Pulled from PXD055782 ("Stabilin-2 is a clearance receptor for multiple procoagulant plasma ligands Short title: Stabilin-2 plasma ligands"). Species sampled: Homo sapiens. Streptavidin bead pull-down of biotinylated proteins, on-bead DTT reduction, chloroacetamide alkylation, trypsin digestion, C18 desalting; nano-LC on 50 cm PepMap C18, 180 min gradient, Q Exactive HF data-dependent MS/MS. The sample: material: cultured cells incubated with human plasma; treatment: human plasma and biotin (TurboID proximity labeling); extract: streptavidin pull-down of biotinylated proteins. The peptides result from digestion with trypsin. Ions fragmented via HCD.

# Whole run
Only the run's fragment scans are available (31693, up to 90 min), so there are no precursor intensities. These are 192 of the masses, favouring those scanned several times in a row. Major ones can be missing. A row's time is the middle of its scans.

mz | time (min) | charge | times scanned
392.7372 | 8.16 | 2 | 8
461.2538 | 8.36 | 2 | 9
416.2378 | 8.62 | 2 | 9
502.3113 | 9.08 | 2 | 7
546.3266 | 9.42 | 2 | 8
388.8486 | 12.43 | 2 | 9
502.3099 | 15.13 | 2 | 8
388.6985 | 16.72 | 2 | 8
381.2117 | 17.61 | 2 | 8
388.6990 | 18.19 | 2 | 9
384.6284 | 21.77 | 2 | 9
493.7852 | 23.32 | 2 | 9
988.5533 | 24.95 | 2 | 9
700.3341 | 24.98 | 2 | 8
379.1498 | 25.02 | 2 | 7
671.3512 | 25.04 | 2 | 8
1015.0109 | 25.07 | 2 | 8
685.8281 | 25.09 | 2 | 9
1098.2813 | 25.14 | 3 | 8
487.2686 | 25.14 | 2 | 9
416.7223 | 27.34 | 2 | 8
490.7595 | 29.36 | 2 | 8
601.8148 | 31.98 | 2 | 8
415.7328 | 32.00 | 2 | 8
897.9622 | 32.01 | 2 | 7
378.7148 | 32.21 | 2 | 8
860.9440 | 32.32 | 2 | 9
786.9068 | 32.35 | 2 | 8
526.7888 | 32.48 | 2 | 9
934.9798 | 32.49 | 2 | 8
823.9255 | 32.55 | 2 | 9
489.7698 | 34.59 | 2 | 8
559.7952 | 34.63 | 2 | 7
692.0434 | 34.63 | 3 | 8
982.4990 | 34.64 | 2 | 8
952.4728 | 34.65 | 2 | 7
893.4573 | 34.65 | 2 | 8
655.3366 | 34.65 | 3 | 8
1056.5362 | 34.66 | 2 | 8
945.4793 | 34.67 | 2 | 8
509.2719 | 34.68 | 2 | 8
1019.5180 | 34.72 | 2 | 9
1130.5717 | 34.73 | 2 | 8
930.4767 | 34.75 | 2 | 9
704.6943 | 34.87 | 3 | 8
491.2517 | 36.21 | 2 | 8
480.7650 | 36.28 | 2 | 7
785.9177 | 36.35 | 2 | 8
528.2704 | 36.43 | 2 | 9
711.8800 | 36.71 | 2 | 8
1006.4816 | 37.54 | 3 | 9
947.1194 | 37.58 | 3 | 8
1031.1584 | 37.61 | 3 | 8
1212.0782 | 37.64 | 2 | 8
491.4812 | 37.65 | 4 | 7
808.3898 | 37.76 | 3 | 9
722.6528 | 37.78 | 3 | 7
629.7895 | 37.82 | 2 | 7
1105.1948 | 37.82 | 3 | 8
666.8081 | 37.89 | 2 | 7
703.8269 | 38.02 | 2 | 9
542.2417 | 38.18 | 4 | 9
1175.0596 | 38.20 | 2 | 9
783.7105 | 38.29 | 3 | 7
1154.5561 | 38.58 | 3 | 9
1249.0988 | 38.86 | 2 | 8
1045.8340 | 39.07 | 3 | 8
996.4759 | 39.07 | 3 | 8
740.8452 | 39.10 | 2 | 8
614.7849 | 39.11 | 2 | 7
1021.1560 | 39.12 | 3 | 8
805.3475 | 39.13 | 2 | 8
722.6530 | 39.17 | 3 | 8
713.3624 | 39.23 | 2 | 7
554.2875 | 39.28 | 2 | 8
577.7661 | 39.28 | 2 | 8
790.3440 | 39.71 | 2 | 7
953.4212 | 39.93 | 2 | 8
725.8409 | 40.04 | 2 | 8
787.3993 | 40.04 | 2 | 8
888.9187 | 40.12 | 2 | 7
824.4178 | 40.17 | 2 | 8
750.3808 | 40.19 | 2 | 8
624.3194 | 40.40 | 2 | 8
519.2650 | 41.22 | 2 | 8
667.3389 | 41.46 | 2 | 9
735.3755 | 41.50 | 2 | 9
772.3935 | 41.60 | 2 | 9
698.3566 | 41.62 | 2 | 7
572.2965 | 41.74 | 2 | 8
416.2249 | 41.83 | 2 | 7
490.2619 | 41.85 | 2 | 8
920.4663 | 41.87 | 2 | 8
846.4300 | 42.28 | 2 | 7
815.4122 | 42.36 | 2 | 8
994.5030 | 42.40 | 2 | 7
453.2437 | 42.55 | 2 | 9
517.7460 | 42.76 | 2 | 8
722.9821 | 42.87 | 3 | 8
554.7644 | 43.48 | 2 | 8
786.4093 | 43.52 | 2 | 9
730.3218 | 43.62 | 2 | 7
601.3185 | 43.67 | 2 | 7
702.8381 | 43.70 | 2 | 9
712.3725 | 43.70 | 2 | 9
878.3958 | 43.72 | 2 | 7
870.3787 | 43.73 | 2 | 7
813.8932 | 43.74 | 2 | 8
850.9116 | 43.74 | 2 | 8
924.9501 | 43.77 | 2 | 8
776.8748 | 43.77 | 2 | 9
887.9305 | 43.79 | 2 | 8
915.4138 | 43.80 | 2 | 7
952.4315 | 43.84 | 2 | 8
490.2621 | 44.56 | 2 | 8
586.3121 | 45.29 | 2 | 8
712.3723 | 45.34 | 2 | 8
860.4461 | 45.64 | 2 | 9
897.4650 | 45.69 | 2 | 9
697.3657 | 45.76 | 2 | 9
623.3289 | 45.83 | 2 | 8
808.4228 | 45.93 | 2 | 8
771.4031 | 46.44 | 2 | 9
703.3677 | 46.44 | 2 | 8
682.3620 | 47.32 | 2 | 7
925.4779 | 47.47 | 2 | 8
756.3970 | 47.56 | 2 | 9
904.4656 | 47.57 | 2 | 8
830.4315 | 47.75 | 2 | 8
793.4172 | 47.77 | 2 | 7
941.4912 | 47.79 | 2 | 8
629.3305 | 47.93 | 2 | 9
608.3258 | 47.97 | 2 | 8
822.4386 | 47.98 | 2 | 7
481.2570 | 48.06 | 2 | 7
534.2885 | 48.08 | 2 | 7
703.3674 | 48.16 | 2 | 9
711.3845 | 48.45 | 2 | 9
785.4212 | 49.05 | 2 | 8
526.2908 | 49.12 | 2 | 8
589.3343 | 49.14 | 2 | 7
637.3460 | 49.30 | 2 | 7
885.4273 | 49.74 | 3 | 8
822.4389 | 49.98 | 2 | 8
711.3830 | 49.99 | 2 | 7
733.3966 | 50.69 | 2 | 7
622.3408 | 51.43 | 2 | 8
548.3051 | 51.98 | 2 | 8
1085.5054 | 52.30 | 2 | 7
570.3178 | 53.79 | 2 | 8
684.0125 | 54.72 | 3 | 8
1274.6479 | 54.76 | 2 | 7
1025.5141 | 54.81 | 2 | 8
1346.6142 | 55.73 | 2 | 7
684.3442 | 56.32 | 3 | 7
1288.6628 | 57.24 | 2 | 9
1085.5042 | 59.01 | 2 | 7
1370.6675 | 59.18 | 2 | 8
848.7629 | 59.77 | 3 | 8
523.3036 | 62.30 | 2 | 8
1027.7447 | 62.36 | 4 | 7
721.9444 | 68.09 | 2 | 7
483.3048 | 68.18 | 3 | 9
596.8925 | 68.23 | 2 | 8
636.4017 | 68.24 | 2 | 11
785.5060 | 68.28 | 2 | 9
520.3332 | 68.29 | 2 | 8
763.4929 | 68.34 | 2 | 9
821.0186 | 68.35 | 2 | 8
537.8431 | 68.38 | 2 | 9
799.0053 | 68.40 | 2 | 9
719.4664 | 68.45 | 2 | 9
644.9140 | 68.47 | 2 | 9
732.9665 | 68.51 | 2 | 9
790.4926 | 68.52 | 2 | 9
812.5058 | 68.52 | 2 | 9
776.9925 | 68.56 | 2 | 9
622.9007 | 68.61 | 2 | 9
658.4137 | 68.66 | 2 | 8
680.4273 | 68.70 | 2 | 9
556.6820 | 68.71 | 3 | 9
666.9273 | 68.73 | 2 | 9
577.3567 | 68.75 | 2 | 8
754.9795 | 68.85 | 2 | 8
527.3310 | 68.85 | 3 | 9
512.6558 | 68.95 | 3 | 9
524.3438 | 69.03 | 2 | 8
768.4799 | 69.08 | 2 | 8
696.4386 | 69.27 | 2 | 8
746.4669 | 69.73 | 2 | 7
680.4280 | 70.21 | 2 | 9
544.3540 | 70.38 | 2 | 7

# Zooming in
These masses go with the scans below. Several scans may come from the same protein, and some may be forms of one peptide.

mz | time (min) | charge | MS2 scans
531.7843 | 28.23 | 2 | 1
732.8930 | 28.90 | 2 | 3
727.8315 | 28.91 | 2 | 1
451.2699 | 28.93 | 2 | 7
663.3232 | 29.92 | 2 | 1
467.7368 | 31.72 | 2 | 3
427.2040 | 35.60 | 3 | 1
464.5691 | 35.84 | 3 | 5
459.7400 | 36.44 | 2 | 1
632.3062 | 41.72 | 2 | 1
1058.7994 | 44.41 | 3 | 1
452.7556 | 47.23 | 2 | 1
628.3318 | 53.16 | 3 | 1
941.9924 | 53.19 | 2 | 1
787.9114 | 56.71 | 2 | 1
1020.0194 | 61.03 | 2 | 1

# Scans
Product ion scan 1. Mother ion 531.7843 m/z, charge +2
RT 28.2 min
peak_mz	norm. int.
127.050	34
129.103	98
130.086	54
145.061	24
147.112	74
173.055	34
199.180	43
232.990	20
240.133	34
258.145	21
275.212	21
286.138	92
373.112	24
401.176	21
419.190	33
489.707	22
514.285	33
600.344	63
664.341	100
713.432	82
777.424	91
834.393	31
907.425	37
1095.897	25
ID: GDILM[Oxidation]NQKK - 99%
Ions assigned: 129.103 -> y1-H2O, 130.086 -> y1-NH3, 145.061 -> a2, 147.112 -> y1, 173.055 -> b2, 258.145 -> a3, 286.138 -> b3, 600.344 -> y5-CH4SO, 664.341 -> y5, 713.432 -> y6-CH4SO, 777.424 -> y6

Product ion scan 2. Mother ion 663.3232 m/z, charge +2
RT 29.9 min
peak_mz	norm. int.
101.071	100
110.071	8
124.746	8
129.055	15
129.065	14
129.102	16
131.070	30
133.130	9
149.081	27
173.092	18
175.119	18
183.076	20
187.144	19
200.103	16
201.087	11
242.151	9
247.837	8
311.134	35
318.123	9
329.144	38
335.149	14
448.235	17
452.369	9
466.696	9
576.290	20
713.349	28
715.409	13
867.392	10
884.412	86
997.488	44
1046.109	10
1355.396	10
ID: EAQLGNHQIC[Carbamidomethyl]R - 99%
Ions assigned: 101.071 -> immonium Q, 110.071 -> immonium H, 173.092 -> a2, 175.119 -> y1, 183.076 -> b2-H2O, 200.103 -> int(AQ), 201.087 -> b2, 242.151 -> int(QL), 311.134 -> b3-H2O, 318.123 -> y2-NH3, 329.144 -> b3, 335.149 -> y2, 448.235 -> y3, 576.290 -> y4, 713.349 -> y5, 867.392 -> y7-NH3, 884.412 -> y7, 997.488 -> y8

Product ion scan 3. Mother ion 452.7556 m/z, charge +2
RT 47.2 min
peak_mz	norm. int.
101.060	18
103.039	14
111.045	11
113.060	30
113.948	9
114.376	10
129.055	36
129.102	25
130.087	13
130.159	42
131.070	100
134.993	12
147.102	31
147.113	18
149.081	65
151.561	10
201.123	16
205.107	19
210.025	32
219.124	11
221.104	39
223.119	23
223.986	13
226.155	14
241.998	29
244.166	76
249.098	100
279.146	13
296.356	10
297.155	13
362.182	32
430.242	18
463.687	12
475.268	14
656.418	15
ID: [Gln->pyro-Glu]-QHILWPK - 99%
Ions assigned: 129.102 -> y1-H2O, 130.087 -> y1-NH3, 147.113 -> y1, 221.104 -> a2, 226.155 -> y2-H2O, 244.166 -> y2, 249.098 -> b2, 362.182 -> b3, 430.242 -> y3, 475.268 -> b4, 656.418 -> y5

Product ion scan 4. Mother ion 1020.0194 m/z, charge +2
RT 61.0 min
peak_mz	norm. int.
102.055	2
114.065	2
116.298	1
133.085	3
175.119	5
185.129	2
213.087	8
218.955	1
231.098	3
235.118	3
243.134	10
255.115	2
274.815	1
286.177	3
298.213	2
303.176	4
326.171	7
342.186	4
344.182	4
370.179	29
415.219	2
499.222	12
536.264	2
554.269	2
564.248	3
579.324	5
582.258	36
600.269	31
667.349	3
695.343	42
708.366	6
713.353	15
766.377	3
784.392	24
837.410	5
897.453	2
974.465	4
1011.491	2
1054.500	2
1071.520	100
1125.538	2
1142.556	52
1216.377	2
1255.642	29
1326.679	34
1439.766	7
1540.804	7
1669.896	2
ID: C[Pyro-carbamidomethyl]LLETLALAPHEEYIQR - 70%
Ions assigned: 102.055 -> immonium E, 175.119 -> y1, 185.129 -> int(LA), 213.087 -> int(ET-H2O), 231.098 -> int(ET), 235.118 -> int(PH), 243.134 -> int(LE), 286.177 -> int(TLA), 298.213 -> int(LAL), 303.176 -> y2, 326.171 -> int(LET-H2O), 342.186 -> a3, 344.182 -> int(LET), 370.179 -> b3, 415.219 -> int(ETLA), 499.222 -> b4, 536.264 -> y8^2, 579.324 -> y4, 582.258 -> b5-H2O, 600.269 -> b5, 695.343 -> b6-H2O, 708.366 -> y5, 713.353 -> b6, 766.377 -> b7-H2O, 784.392 -> b7, 837.410 -> y6, 974.465 -> y7, 1054.500 -> y8-NH3, 1071.520 -> y8, 1125.538 -> y9-NH3, 1142.556 -> y9, 1255.642 -> y10, 1326.679 -> y11, 1439.766 -> y12, 1540.804 -> y13

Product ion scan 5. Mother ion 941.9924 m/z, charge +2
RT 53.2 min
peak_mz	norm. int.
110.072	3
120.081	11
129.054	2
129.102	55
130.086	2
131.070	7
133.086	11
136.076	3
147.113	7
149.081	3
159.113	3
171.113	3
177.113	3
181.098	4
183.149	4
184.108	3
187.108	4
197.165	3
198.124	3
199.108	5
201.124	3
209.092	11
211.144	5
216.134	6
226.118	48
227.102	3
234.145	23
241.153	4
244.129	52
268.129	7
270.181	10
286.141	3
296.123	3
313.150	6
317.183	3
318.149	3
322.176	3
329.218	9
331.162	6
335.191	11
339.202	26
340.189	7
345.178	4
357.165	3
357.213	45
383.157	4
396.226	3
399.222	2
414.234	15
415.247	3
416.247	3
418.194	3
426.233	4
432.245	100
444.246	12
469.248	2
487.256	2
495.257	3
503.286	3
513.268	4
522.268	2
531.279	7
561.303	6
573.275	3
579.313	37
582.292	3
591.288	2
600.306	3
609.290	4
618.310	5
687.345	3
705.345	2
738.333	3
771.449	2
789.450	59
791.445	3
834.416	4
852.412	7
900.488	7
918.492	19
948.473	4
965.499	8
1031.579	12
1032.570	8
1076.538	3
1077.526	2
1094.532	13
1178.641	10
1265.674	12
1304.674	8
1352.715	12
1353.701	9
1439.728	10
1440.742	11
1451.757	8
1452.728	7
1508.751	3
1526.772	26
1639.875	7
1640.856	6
ID: DKISSSSFIEPIFPTSK - 99%
Ions assigned: 120.081 -> immonium F, 129.102 -> y1-H2O, 130.086 -> y1-NH3, 147.113 -> y1, 171.113 -> int(PT-CO), 181.098 -> int(PT-H2O), 183.149 -> int(PI-CO), 199.108 -> int(PT), 201.124 -> int(IS), 211.144 -> int(PI), 216.134 -> a2, 226.118 -> b2-H2O, 227.102 -> b2-NH3, 234.145 -> y2, 244.129 -> b2, 268.129 -> int(PTS-H2O), 286.141 -> int(PTS), 317.183 -> y3-H2O, 329.218 -> a3, 335.191 -> y3, 339.202 -> b3-H2O, 340.189 -> b3-NH3, 357.213 -> b3, 414.234 -> y4-H2O, 416.247 -> a4, 418.194 -> b8-NH3^2, 426.233 -> b4-H2O, 432.245 -> y4, 444.246 -> b4, 487.256 -> int(FIEP), 503.286 -> a5, 513.268 -> b5-H2O, 531.279 -> b5, 561.303 -> y5-H2O, 579.313 -> y5, 600.306 -> b6-H2O, 618.310 -> b6, 705.345 -> b7, 771.449 -> y7-H2O, 789.450 -> y7, 852.412 -> b8, 900.488 -> y8-H2O, 918.492 -> y8, 948.473 -> b9-NH3, 965.499 -> b9, 1031.579 -> y9, 1076.538 -> b10-H2O, 1077.526 -> b10-NH3, 1094.532 -> b10, 1178.641 -> y10, 1265.674 -> y11, 1304.674 -> b12, 1352.715 -> y12, 1439.728 -> y13, 1440.742 -> y13 13C, 1451.757 -> b13, 1508.751 -> y14-H2O, 1526.772 -> y14, 1639.875 -> y15

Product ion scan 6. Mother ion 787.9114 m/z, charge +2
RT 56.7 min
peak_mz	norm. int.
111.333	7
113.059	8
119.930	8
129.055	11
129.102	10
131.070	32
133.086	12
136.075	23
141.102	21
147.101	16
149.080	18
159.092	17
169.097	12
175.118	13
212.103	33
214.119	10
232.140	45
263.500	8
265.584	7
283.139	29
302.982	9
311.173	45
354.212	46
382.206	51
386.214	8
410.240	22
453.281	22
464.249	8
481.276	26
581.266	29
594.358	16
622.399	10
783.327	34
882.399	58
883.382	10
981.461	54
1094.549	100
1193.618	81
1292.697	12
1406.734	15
ID: APNVVLVVSDSFDGR - 99%
Ions assigned: 141.102 -> a2, 169.097 -> b2, 175.118 -> y1, 212.103 -> int(PN), 214.119 -> int(NV), 232.140 -> y2, 283.139 -> b3, 311.173 -> int(PNV), 354.212 -> a4, 382.206 -> b4, 410.240 -> int(PNVV), 453.281 -> a5, 464.249 -> b5-NH3, 481.276 -> b5, 581.266 -> y5, 594.358 -> b6, 783.327 -> y7, 882.399 -> y8, 981.461 -> y9, 1094.549 -> y10, 1193.618 -> y11, 1292.697 -> y12, 1406.734 -> y13

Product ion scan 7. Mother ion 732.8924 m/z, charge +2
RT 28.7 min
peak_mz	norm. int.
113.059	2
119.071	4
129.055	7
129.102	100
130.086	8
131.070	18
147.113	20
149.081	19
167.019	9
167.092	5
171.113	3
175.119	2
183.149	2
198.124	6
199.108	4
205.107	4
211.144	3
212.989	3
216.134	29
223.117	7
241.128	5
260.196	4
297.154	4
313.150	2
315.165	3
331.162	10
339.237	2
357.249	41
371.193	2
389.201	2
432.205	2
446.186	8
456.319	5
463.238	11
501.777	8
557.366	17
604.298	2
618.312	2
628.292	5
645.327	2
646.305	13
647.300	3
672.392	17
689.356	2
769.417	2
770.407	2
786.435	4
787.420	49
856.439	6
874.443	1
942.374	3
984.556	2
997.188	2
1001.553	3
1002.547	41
ID: unknown

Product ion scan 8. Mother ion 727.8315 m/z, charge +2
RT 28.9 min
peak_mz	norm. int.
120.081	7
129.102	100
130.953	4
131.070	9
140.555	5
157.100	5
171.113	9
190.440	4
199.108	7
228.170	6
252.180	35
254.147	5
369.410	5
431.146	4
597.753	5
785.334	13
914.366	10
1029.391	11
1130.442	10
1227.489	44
ID: VKPTDEGTYEC[Carbamidomethyl]R - 90%
Ions assigned: 228.170 -> b2, 914.366 -> y7, 1029.391 -> y8, 1130.442 -> y9, 1227.489 -> y10

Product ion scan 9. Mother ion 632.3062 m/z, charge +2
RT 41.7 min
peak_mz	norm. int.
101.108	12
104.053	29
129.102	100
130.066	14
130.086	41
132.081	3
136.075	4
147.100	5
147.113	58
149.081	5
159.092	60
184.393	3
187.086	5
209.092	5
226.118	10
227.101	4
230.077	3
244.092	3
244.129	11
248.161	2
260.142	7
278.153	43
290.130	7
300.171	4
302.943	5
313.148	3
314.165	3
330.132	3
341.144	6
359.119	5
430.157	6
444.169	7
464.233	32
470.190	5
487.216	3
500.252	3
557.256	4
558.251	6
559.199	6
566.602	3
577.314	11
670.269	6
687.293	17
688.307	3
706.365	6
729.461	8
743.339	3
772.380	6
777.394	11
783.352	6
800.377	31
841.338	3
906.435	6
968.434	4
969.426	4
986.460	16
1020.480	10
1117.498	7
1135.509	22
ID: KDNEAEIWMK - 99%
Ions assigned: 101.108 -> a1, 104.053 -> immonium M, 129.102 -> y1-H2O, 130.086 -> y1-NH3, 147.113 -> y1, 159.092 -> immonium W, 226.118 -> b2-H2O, 227.101 -> b2-NH3, 230.077 -> int(DN), 244.092 -> int(NE), 244.129 -> b2, 260.142 -> y2-H2O, 278.153 -> y2, 300.171 -> int(IW), 341.144 -> b3-NH3, 359.119 -> int(DNE), 430.157 -> int(DNEA), 444.169 -> int(NEAE), 464.233 -> y3, 470.190 -> b4-NH3, 487.216 -> b4, 500.252 -> int(AEIW), 558.251 -> b5, 577.314 -> y4, 670.269 -> b6-NH3, 687.293 -> b6, 706.365 -> y5, 772.380 -> a7, 777.394 -> y6, 783.352 -> b7-NH3, 800.377 -> b7, 906.435 -> y7, 969.426 -> b8-NH3, 986.460 -> b8, 1020.480 -> y8, 1117.498 -> b9, 1135.509 -> y9

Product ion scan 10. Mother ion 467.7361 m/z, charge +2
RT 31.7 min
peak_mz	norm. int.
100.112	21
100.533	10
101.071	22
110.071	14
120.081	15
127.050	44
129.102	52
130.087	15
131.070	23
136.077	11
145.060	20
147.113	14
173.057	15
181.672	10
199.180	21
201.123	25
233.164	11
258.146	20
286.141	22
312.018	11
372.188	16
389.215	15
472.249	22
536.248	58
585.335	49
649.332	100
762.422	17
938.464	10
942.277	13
Relative to scan 1, this peptide measures about 128.10 Da lighter. The peaks in common include scan 1's b2, b3 and y1. Moved by the same mass: that scan's y5 to 536.248 (y4 here), y6 to 649.332 (y5 here).
ID: GDILM[Oxidation]NQK - 99%
Ions assigned: 101.071 -> immonium Q, 129.102 -> y1-H2O, 130.087 -> y1-NH3, 145.060 -> a2, 147.113 -> y1, 173.057 -> b2, 258.146 -> a3, 286.141 -> b3, 372.188 -> y3-NH3, 389.215 -> y3, 472.249 -> y4-CH4SO, 536.248 -> y4, 585.335 -> y5-CH4SO, 649.332 -> y5, 762.422 -> y6

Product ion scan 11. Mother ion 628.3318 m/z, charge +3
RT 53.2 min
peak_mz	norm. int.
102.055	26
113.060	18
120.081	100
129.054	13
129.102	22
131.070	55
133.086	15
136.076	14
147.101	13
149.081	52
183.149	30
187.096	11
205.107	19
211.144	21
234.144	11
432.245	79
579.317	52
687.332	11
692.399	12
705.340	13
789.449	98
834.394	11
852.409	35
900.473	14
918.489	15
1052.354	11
Same neutral mass as scan 5, in a different charge state and at about the same time. Shared peaks include scan 5's b7, b8, y2, y4, y5, y7 and y8.
ID: DKISSSSFIEPIFPTSK - 99%
Ions assigned: 102.055 -> immonium E, 120.081 -> immonium F, 129.102 -> y1-H2O, 183.149 -> int(PI-CO), 211.144 -> int(PI), 234.144 -> y2, 432.245 -> y4, 579.317 -> y5, 687.332 -> b7-H2O, 692.399 -> y6, 705.340 -> b7, 789.449 -> y7, 834.394 -> b8-H2O, 852.409 -> b8, 900.473 -> y8-H2O, 918.489 -> y8

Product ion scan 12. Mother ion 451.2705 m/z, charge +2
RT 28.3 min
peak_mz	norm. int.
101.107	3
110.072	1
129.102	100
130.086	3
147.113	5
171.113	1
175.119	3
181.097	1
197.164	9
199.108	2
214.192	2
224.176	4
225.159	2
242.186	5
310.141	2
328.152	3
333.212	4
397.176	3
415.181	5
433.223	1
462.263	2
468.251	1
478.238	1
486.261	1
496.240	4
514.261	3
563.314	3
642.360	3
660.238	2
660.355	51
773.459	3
ID: KIPTESVK - 99%
Ions assigned: 101.107 -> a1, 129.102 -> y1-H2O, 130.086 -> y1-NH3, 147.113 -> y1, 214.192 -> a2, 224.176 -> b2-H2O, 225.159 -> b2-NH3, 242.186 -> b2, 310.141 -> int(PTE-H2O), 328.152 -> int(PTE), 333.212 -> y3, 415.181 -> int(PTES), 462.263 -> y4, 660.355 -> y6

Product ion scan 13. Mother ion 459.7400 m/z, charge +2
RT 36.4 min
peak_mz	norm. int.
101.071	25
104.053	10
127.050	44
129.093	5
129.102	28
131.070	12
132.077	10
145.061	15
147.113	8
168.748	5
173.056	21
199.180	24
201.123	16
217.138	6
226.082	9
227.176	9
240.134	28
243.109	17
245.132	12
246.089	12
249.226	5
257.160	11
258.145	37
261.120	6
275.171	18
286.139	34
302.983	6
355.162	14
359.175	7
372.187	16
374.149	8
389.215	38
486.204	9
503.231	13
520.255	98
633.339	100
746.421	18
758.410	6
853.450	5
Relative to scan 10, the neutral mass is about 15.99 Da lighter. The peaks in common include scan 10's b2, b3, y1 and y3. Moved by the same mass: scan 10's y4 to 520.255, y5 to 633.339, y6 to 746.421.
ID: GDILMNQK - 99%
Ions assigned: 101.071 -> immonium Q, 104.053 -> immonium M, 129.102 -> y1-H2O, 145.061 -> a2, 147.113 -> y1, 173.056 -> b2, 199.180 -> int(IL-CO), 217.138 -> int(LM-CO), 227.176 -> int(IL), 243.109 -> int(NQ), 245.132 -> int(LM), 246.089 -> int(MN), 257.160 -> y2-H2O, 258.145 -> a3, 275.171 -> y2, 286.139 -> b3, 359.175 -> int(LMN), 372.187 -> y3-NH3, 374.149 -> int(MNQ), 389.215 -> y3, 503.231 -> y4-NH3, 520.255 -> y4, 633.339 -> y5, 746.421 -> y6

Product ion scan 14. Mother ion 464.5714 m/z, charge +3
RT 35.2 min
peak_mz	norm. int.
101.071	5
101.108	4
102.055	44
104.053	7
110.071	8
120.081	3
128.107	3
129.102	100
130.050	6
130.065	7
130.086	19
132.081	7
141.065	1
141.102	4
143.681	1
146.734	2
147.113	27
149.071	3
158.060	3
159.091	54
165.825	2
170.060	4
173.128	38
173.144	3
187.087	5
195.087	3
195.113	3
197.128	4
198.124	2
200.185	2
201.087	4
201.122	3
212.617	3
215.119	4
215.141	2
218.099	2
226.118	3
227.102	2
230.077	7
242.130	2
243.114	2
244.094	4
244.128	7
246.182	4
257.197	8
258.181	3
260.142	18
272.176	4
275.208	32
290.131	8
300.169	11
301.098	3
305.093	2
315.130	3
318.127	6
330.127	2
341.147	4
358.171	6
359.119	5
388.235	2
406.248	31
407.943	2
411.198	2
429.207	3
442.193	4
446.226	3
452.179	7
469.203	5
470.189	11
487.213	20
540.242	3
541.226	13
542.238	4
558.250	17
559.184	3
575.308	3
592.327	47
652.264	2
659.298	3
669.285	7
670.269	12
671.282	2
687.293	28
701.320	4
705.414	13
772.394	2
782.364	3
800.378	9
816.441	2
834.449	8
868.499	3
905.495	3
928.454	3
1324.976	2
Against scan 9, the neutral mass is about 128.09 Da heavier. Shared peaks include scan 9's b2, b4, b5, b6, b7 and y1. Moved by the same mass: that scan's y2 to 406.248 (y3 here), y3 to 592.327 (y4 here), y4 to 705.414 (y5 here), y5 to 834.449 (y6 here), y6 to 905.495 (y7 here).
ID: KDNEAEIWMKK - 99%
Ions assigned: 101.108 -> a1, 102.055 -> immonium E, 104.053 -> immonium M, 129.102 -> y1-H2O, 130.086 -> y1-NH3, 147.113 -> y1, 159.091 -> immonium W, 195.113 -> y3-NH3^2, 201.087 -> int(EA), 226.118 -> b2-H2O, 227.102 -> b2-NH3, 230.077 -> int(DN), 244.094 -> int(NE), 244.128 -> b2, 257.197 -> y2-H2O, 258.181 -> y2-NH3, 260.142 -> int(MK), 272.176 -> int(IW-CO), 275.208 -> y2, 290.131 -> int(WM-CO), 300.169 -> int(IW), 315.130 -> int(NEA), 318.127 -> int(WM), 330.127 -> int(EAE), 341.147 -> b3-NH3, 358.171 -> b3, 359.119 -> int(DNE), 388.235 -> y3-H2O, 406.248 -> y3, 469.203 -> b4-H2O, 470.189 -> b4-NH3, 487.213 -> b4, 540.242 -> b5-H2O, 541.226 -> b5-NH3, 558.250 -> b5, 592.327 -> y4, 659.298 -> a6, 669.285 -> b6-H2O, 670.269 -> b6-NH3, 687.293 -> b6, 705.414 -> y5, 782.364 -> b7-H2O, 800.378 -> b7, 816.441 -> y6-H2O, 834.449 -> y6, 905.495 -> y7

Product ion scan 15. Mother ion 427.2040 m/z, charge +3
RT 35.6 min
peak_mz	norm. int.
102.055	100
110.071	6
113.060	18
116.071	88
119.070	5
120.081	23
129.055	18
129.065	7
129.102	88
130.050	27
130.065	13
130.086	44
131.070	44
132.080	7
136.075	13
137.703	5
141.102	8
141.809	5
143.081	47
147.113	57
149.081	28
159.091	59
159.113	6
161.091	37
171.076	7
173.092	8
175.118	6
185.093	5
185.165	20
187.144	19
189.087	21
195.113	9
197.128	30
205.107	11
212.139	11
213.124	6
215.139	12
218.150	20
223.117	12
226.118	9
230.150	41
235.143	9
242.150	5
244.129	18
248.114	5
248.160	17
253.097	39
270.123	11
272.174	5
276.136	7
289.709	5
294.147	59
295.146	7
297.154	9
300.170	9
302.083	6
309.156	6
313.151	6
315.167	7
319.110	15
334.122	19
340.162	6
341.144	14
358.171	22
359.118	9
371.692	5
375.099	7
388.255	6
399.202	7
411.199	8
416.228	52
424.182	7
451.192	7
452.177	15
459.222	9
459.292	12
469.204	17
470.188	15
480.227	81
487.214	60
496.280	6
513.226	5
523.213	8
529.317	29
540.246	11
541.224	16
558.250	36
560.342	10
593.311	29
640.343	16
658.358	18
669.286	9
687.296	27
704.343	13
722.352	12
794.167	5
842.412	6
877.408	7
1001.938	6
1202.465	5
Against scan 9, this peptide measures about 15.99 Da heavier. Shared peaks include that scan's b2, b4, b5, b6 and y1. Shifted by that mass: scan 9's y2 to 294.147, y3 to 480.227, y4 to 593.311, y5 to 722.352.
ID: KDNEAEIWM[Oxidation]K - 99%
Ions assigned: 102.055 -> immonium E, 129.102 -> y1-H2O, 130.086 -> y1-NH3, 147.113 -> y1, 159.091 -> immonium W, 171.076 -> b3-NH3^2, 226.118 -> b2-H2O, 230.150 -> y2-CH4SO, 244.129 -> b2, 276.136 -> y2-H2O, 294.147 -> y2, 340.162 -> b3-H2O, 341.144 -> b3-NH3, 358.171 -> b3, 359.118 -> int(DNE), 416.228 -> y3-CH4SO, 459.222 -> a4, 469.204 -> b4-H2O, 470.188 -> b4-NH3, 480.227 -> y3, 487.214 -> b4, 540.246 -> b5-H2O, 541.224 -> b5-NH3, 558.250 -> b5, 593.311 -> y4, 658.358 -> y5-CH4SO, 669.286 -> b6-H2O, 687.296 -> b6, 704.343 -> y5-H2O, 722.352 -> y5

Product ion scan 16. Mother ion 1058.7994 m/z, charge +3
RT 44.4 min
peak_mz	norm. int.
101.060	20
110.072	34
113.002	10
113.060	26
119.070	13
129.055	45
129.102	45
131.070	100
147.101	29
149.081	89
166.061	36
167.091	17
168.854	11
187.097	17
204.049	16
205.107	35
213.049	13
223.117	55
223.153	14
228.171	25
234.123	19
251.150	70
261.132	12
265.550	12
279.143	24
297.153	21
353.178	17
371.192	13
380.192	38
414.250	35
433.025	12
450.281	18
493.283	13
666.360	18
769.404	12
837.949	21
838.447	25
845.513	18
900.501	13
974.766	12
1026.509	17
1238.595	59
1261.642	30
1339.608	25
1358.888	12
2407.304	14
ID: IHELSSDDYSTEEEAQTPDC[Carbamidomethyl]SITDFRK with an M+1 precursor - 90%
Ions assigned: 110.072 -> immonium H, 129.102 -> y1-H2O, 223.153 -> a2, 251.150 -> b2, 380.192 -> b3, 450.281 -> y3, 493.283 -> b4, 666.360 -> y5, 1026.509 -> y8, 1238.595 -> y10, 1339.608 -> y11

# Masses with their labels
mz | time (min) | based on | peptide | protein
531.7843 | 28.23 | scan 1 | GDILM[Oxidation]NQKK | TMTC3
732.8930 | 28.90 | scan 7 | unassigned | -
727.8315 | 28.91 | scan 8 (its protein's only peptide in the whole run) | VKPTDEGTYEC[Carbamidomethyl]R | VSTM2L (rests on one peptide)
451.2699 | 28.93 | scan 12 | KIPTESVK | TMTC3
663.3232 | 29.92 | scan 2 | EAQLGNHQIC[Carbamidomethyl]R | TTC17
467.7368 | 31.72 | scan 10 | GDILM[Oxidation]NQK | TMTC3
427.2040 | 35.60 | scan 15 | KDNEAEIWM[Oxidation]K | TMTC3
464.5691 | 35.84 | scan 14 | KDNEAEIWMKK | TMTC3
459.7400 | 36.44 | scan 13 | GDILMNQK | TMTC3
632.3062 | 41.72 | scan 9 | KDNEAEIWMK | TMTC3
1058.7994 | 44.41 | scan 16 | IHELSSDDYSTEEEAQTPDC[Carbamidomethyl]SITDFRK with an M+1 precursor | TTC17
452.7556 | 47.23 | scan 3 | [Gln->pyro-Glu]-QHILWPK | TTC17
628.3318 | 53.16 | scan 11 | DKISSSSFIEPIFPTSK | TMTC3
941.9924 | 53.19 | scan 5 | DKISSSSFIEPIFPTSK | TMTC3
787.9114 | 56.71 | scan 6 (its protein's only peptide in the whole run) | APNVVLVVSDSFDGR | ARSK (rests on one peptide)
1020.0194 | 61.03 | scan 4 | C[Pyro-carbamidomethyl]LLETLALAPHEEYIQR (uncertain) | TMTC3, if the peptide is right

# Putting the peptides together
- Scans 1, 5, 9, 10, 11, 12, 13, 14 and 15: 6 peptides of Protein O-mannosyl-transferase TMTC3 (TMTC3, Q6ZXV5). These scans cover residues 684-694, 744-752, 817-833 and 841-848 of its 915 residues. Scan 4 may belong here too.
- Scans 2, 3 and 16: 3 peptides of Tetratricopeptide repeat protein 17 (TTC17, Q96AE7). These scans cover residues 403-413, 496-502 and 533-559 of its 1141 residues.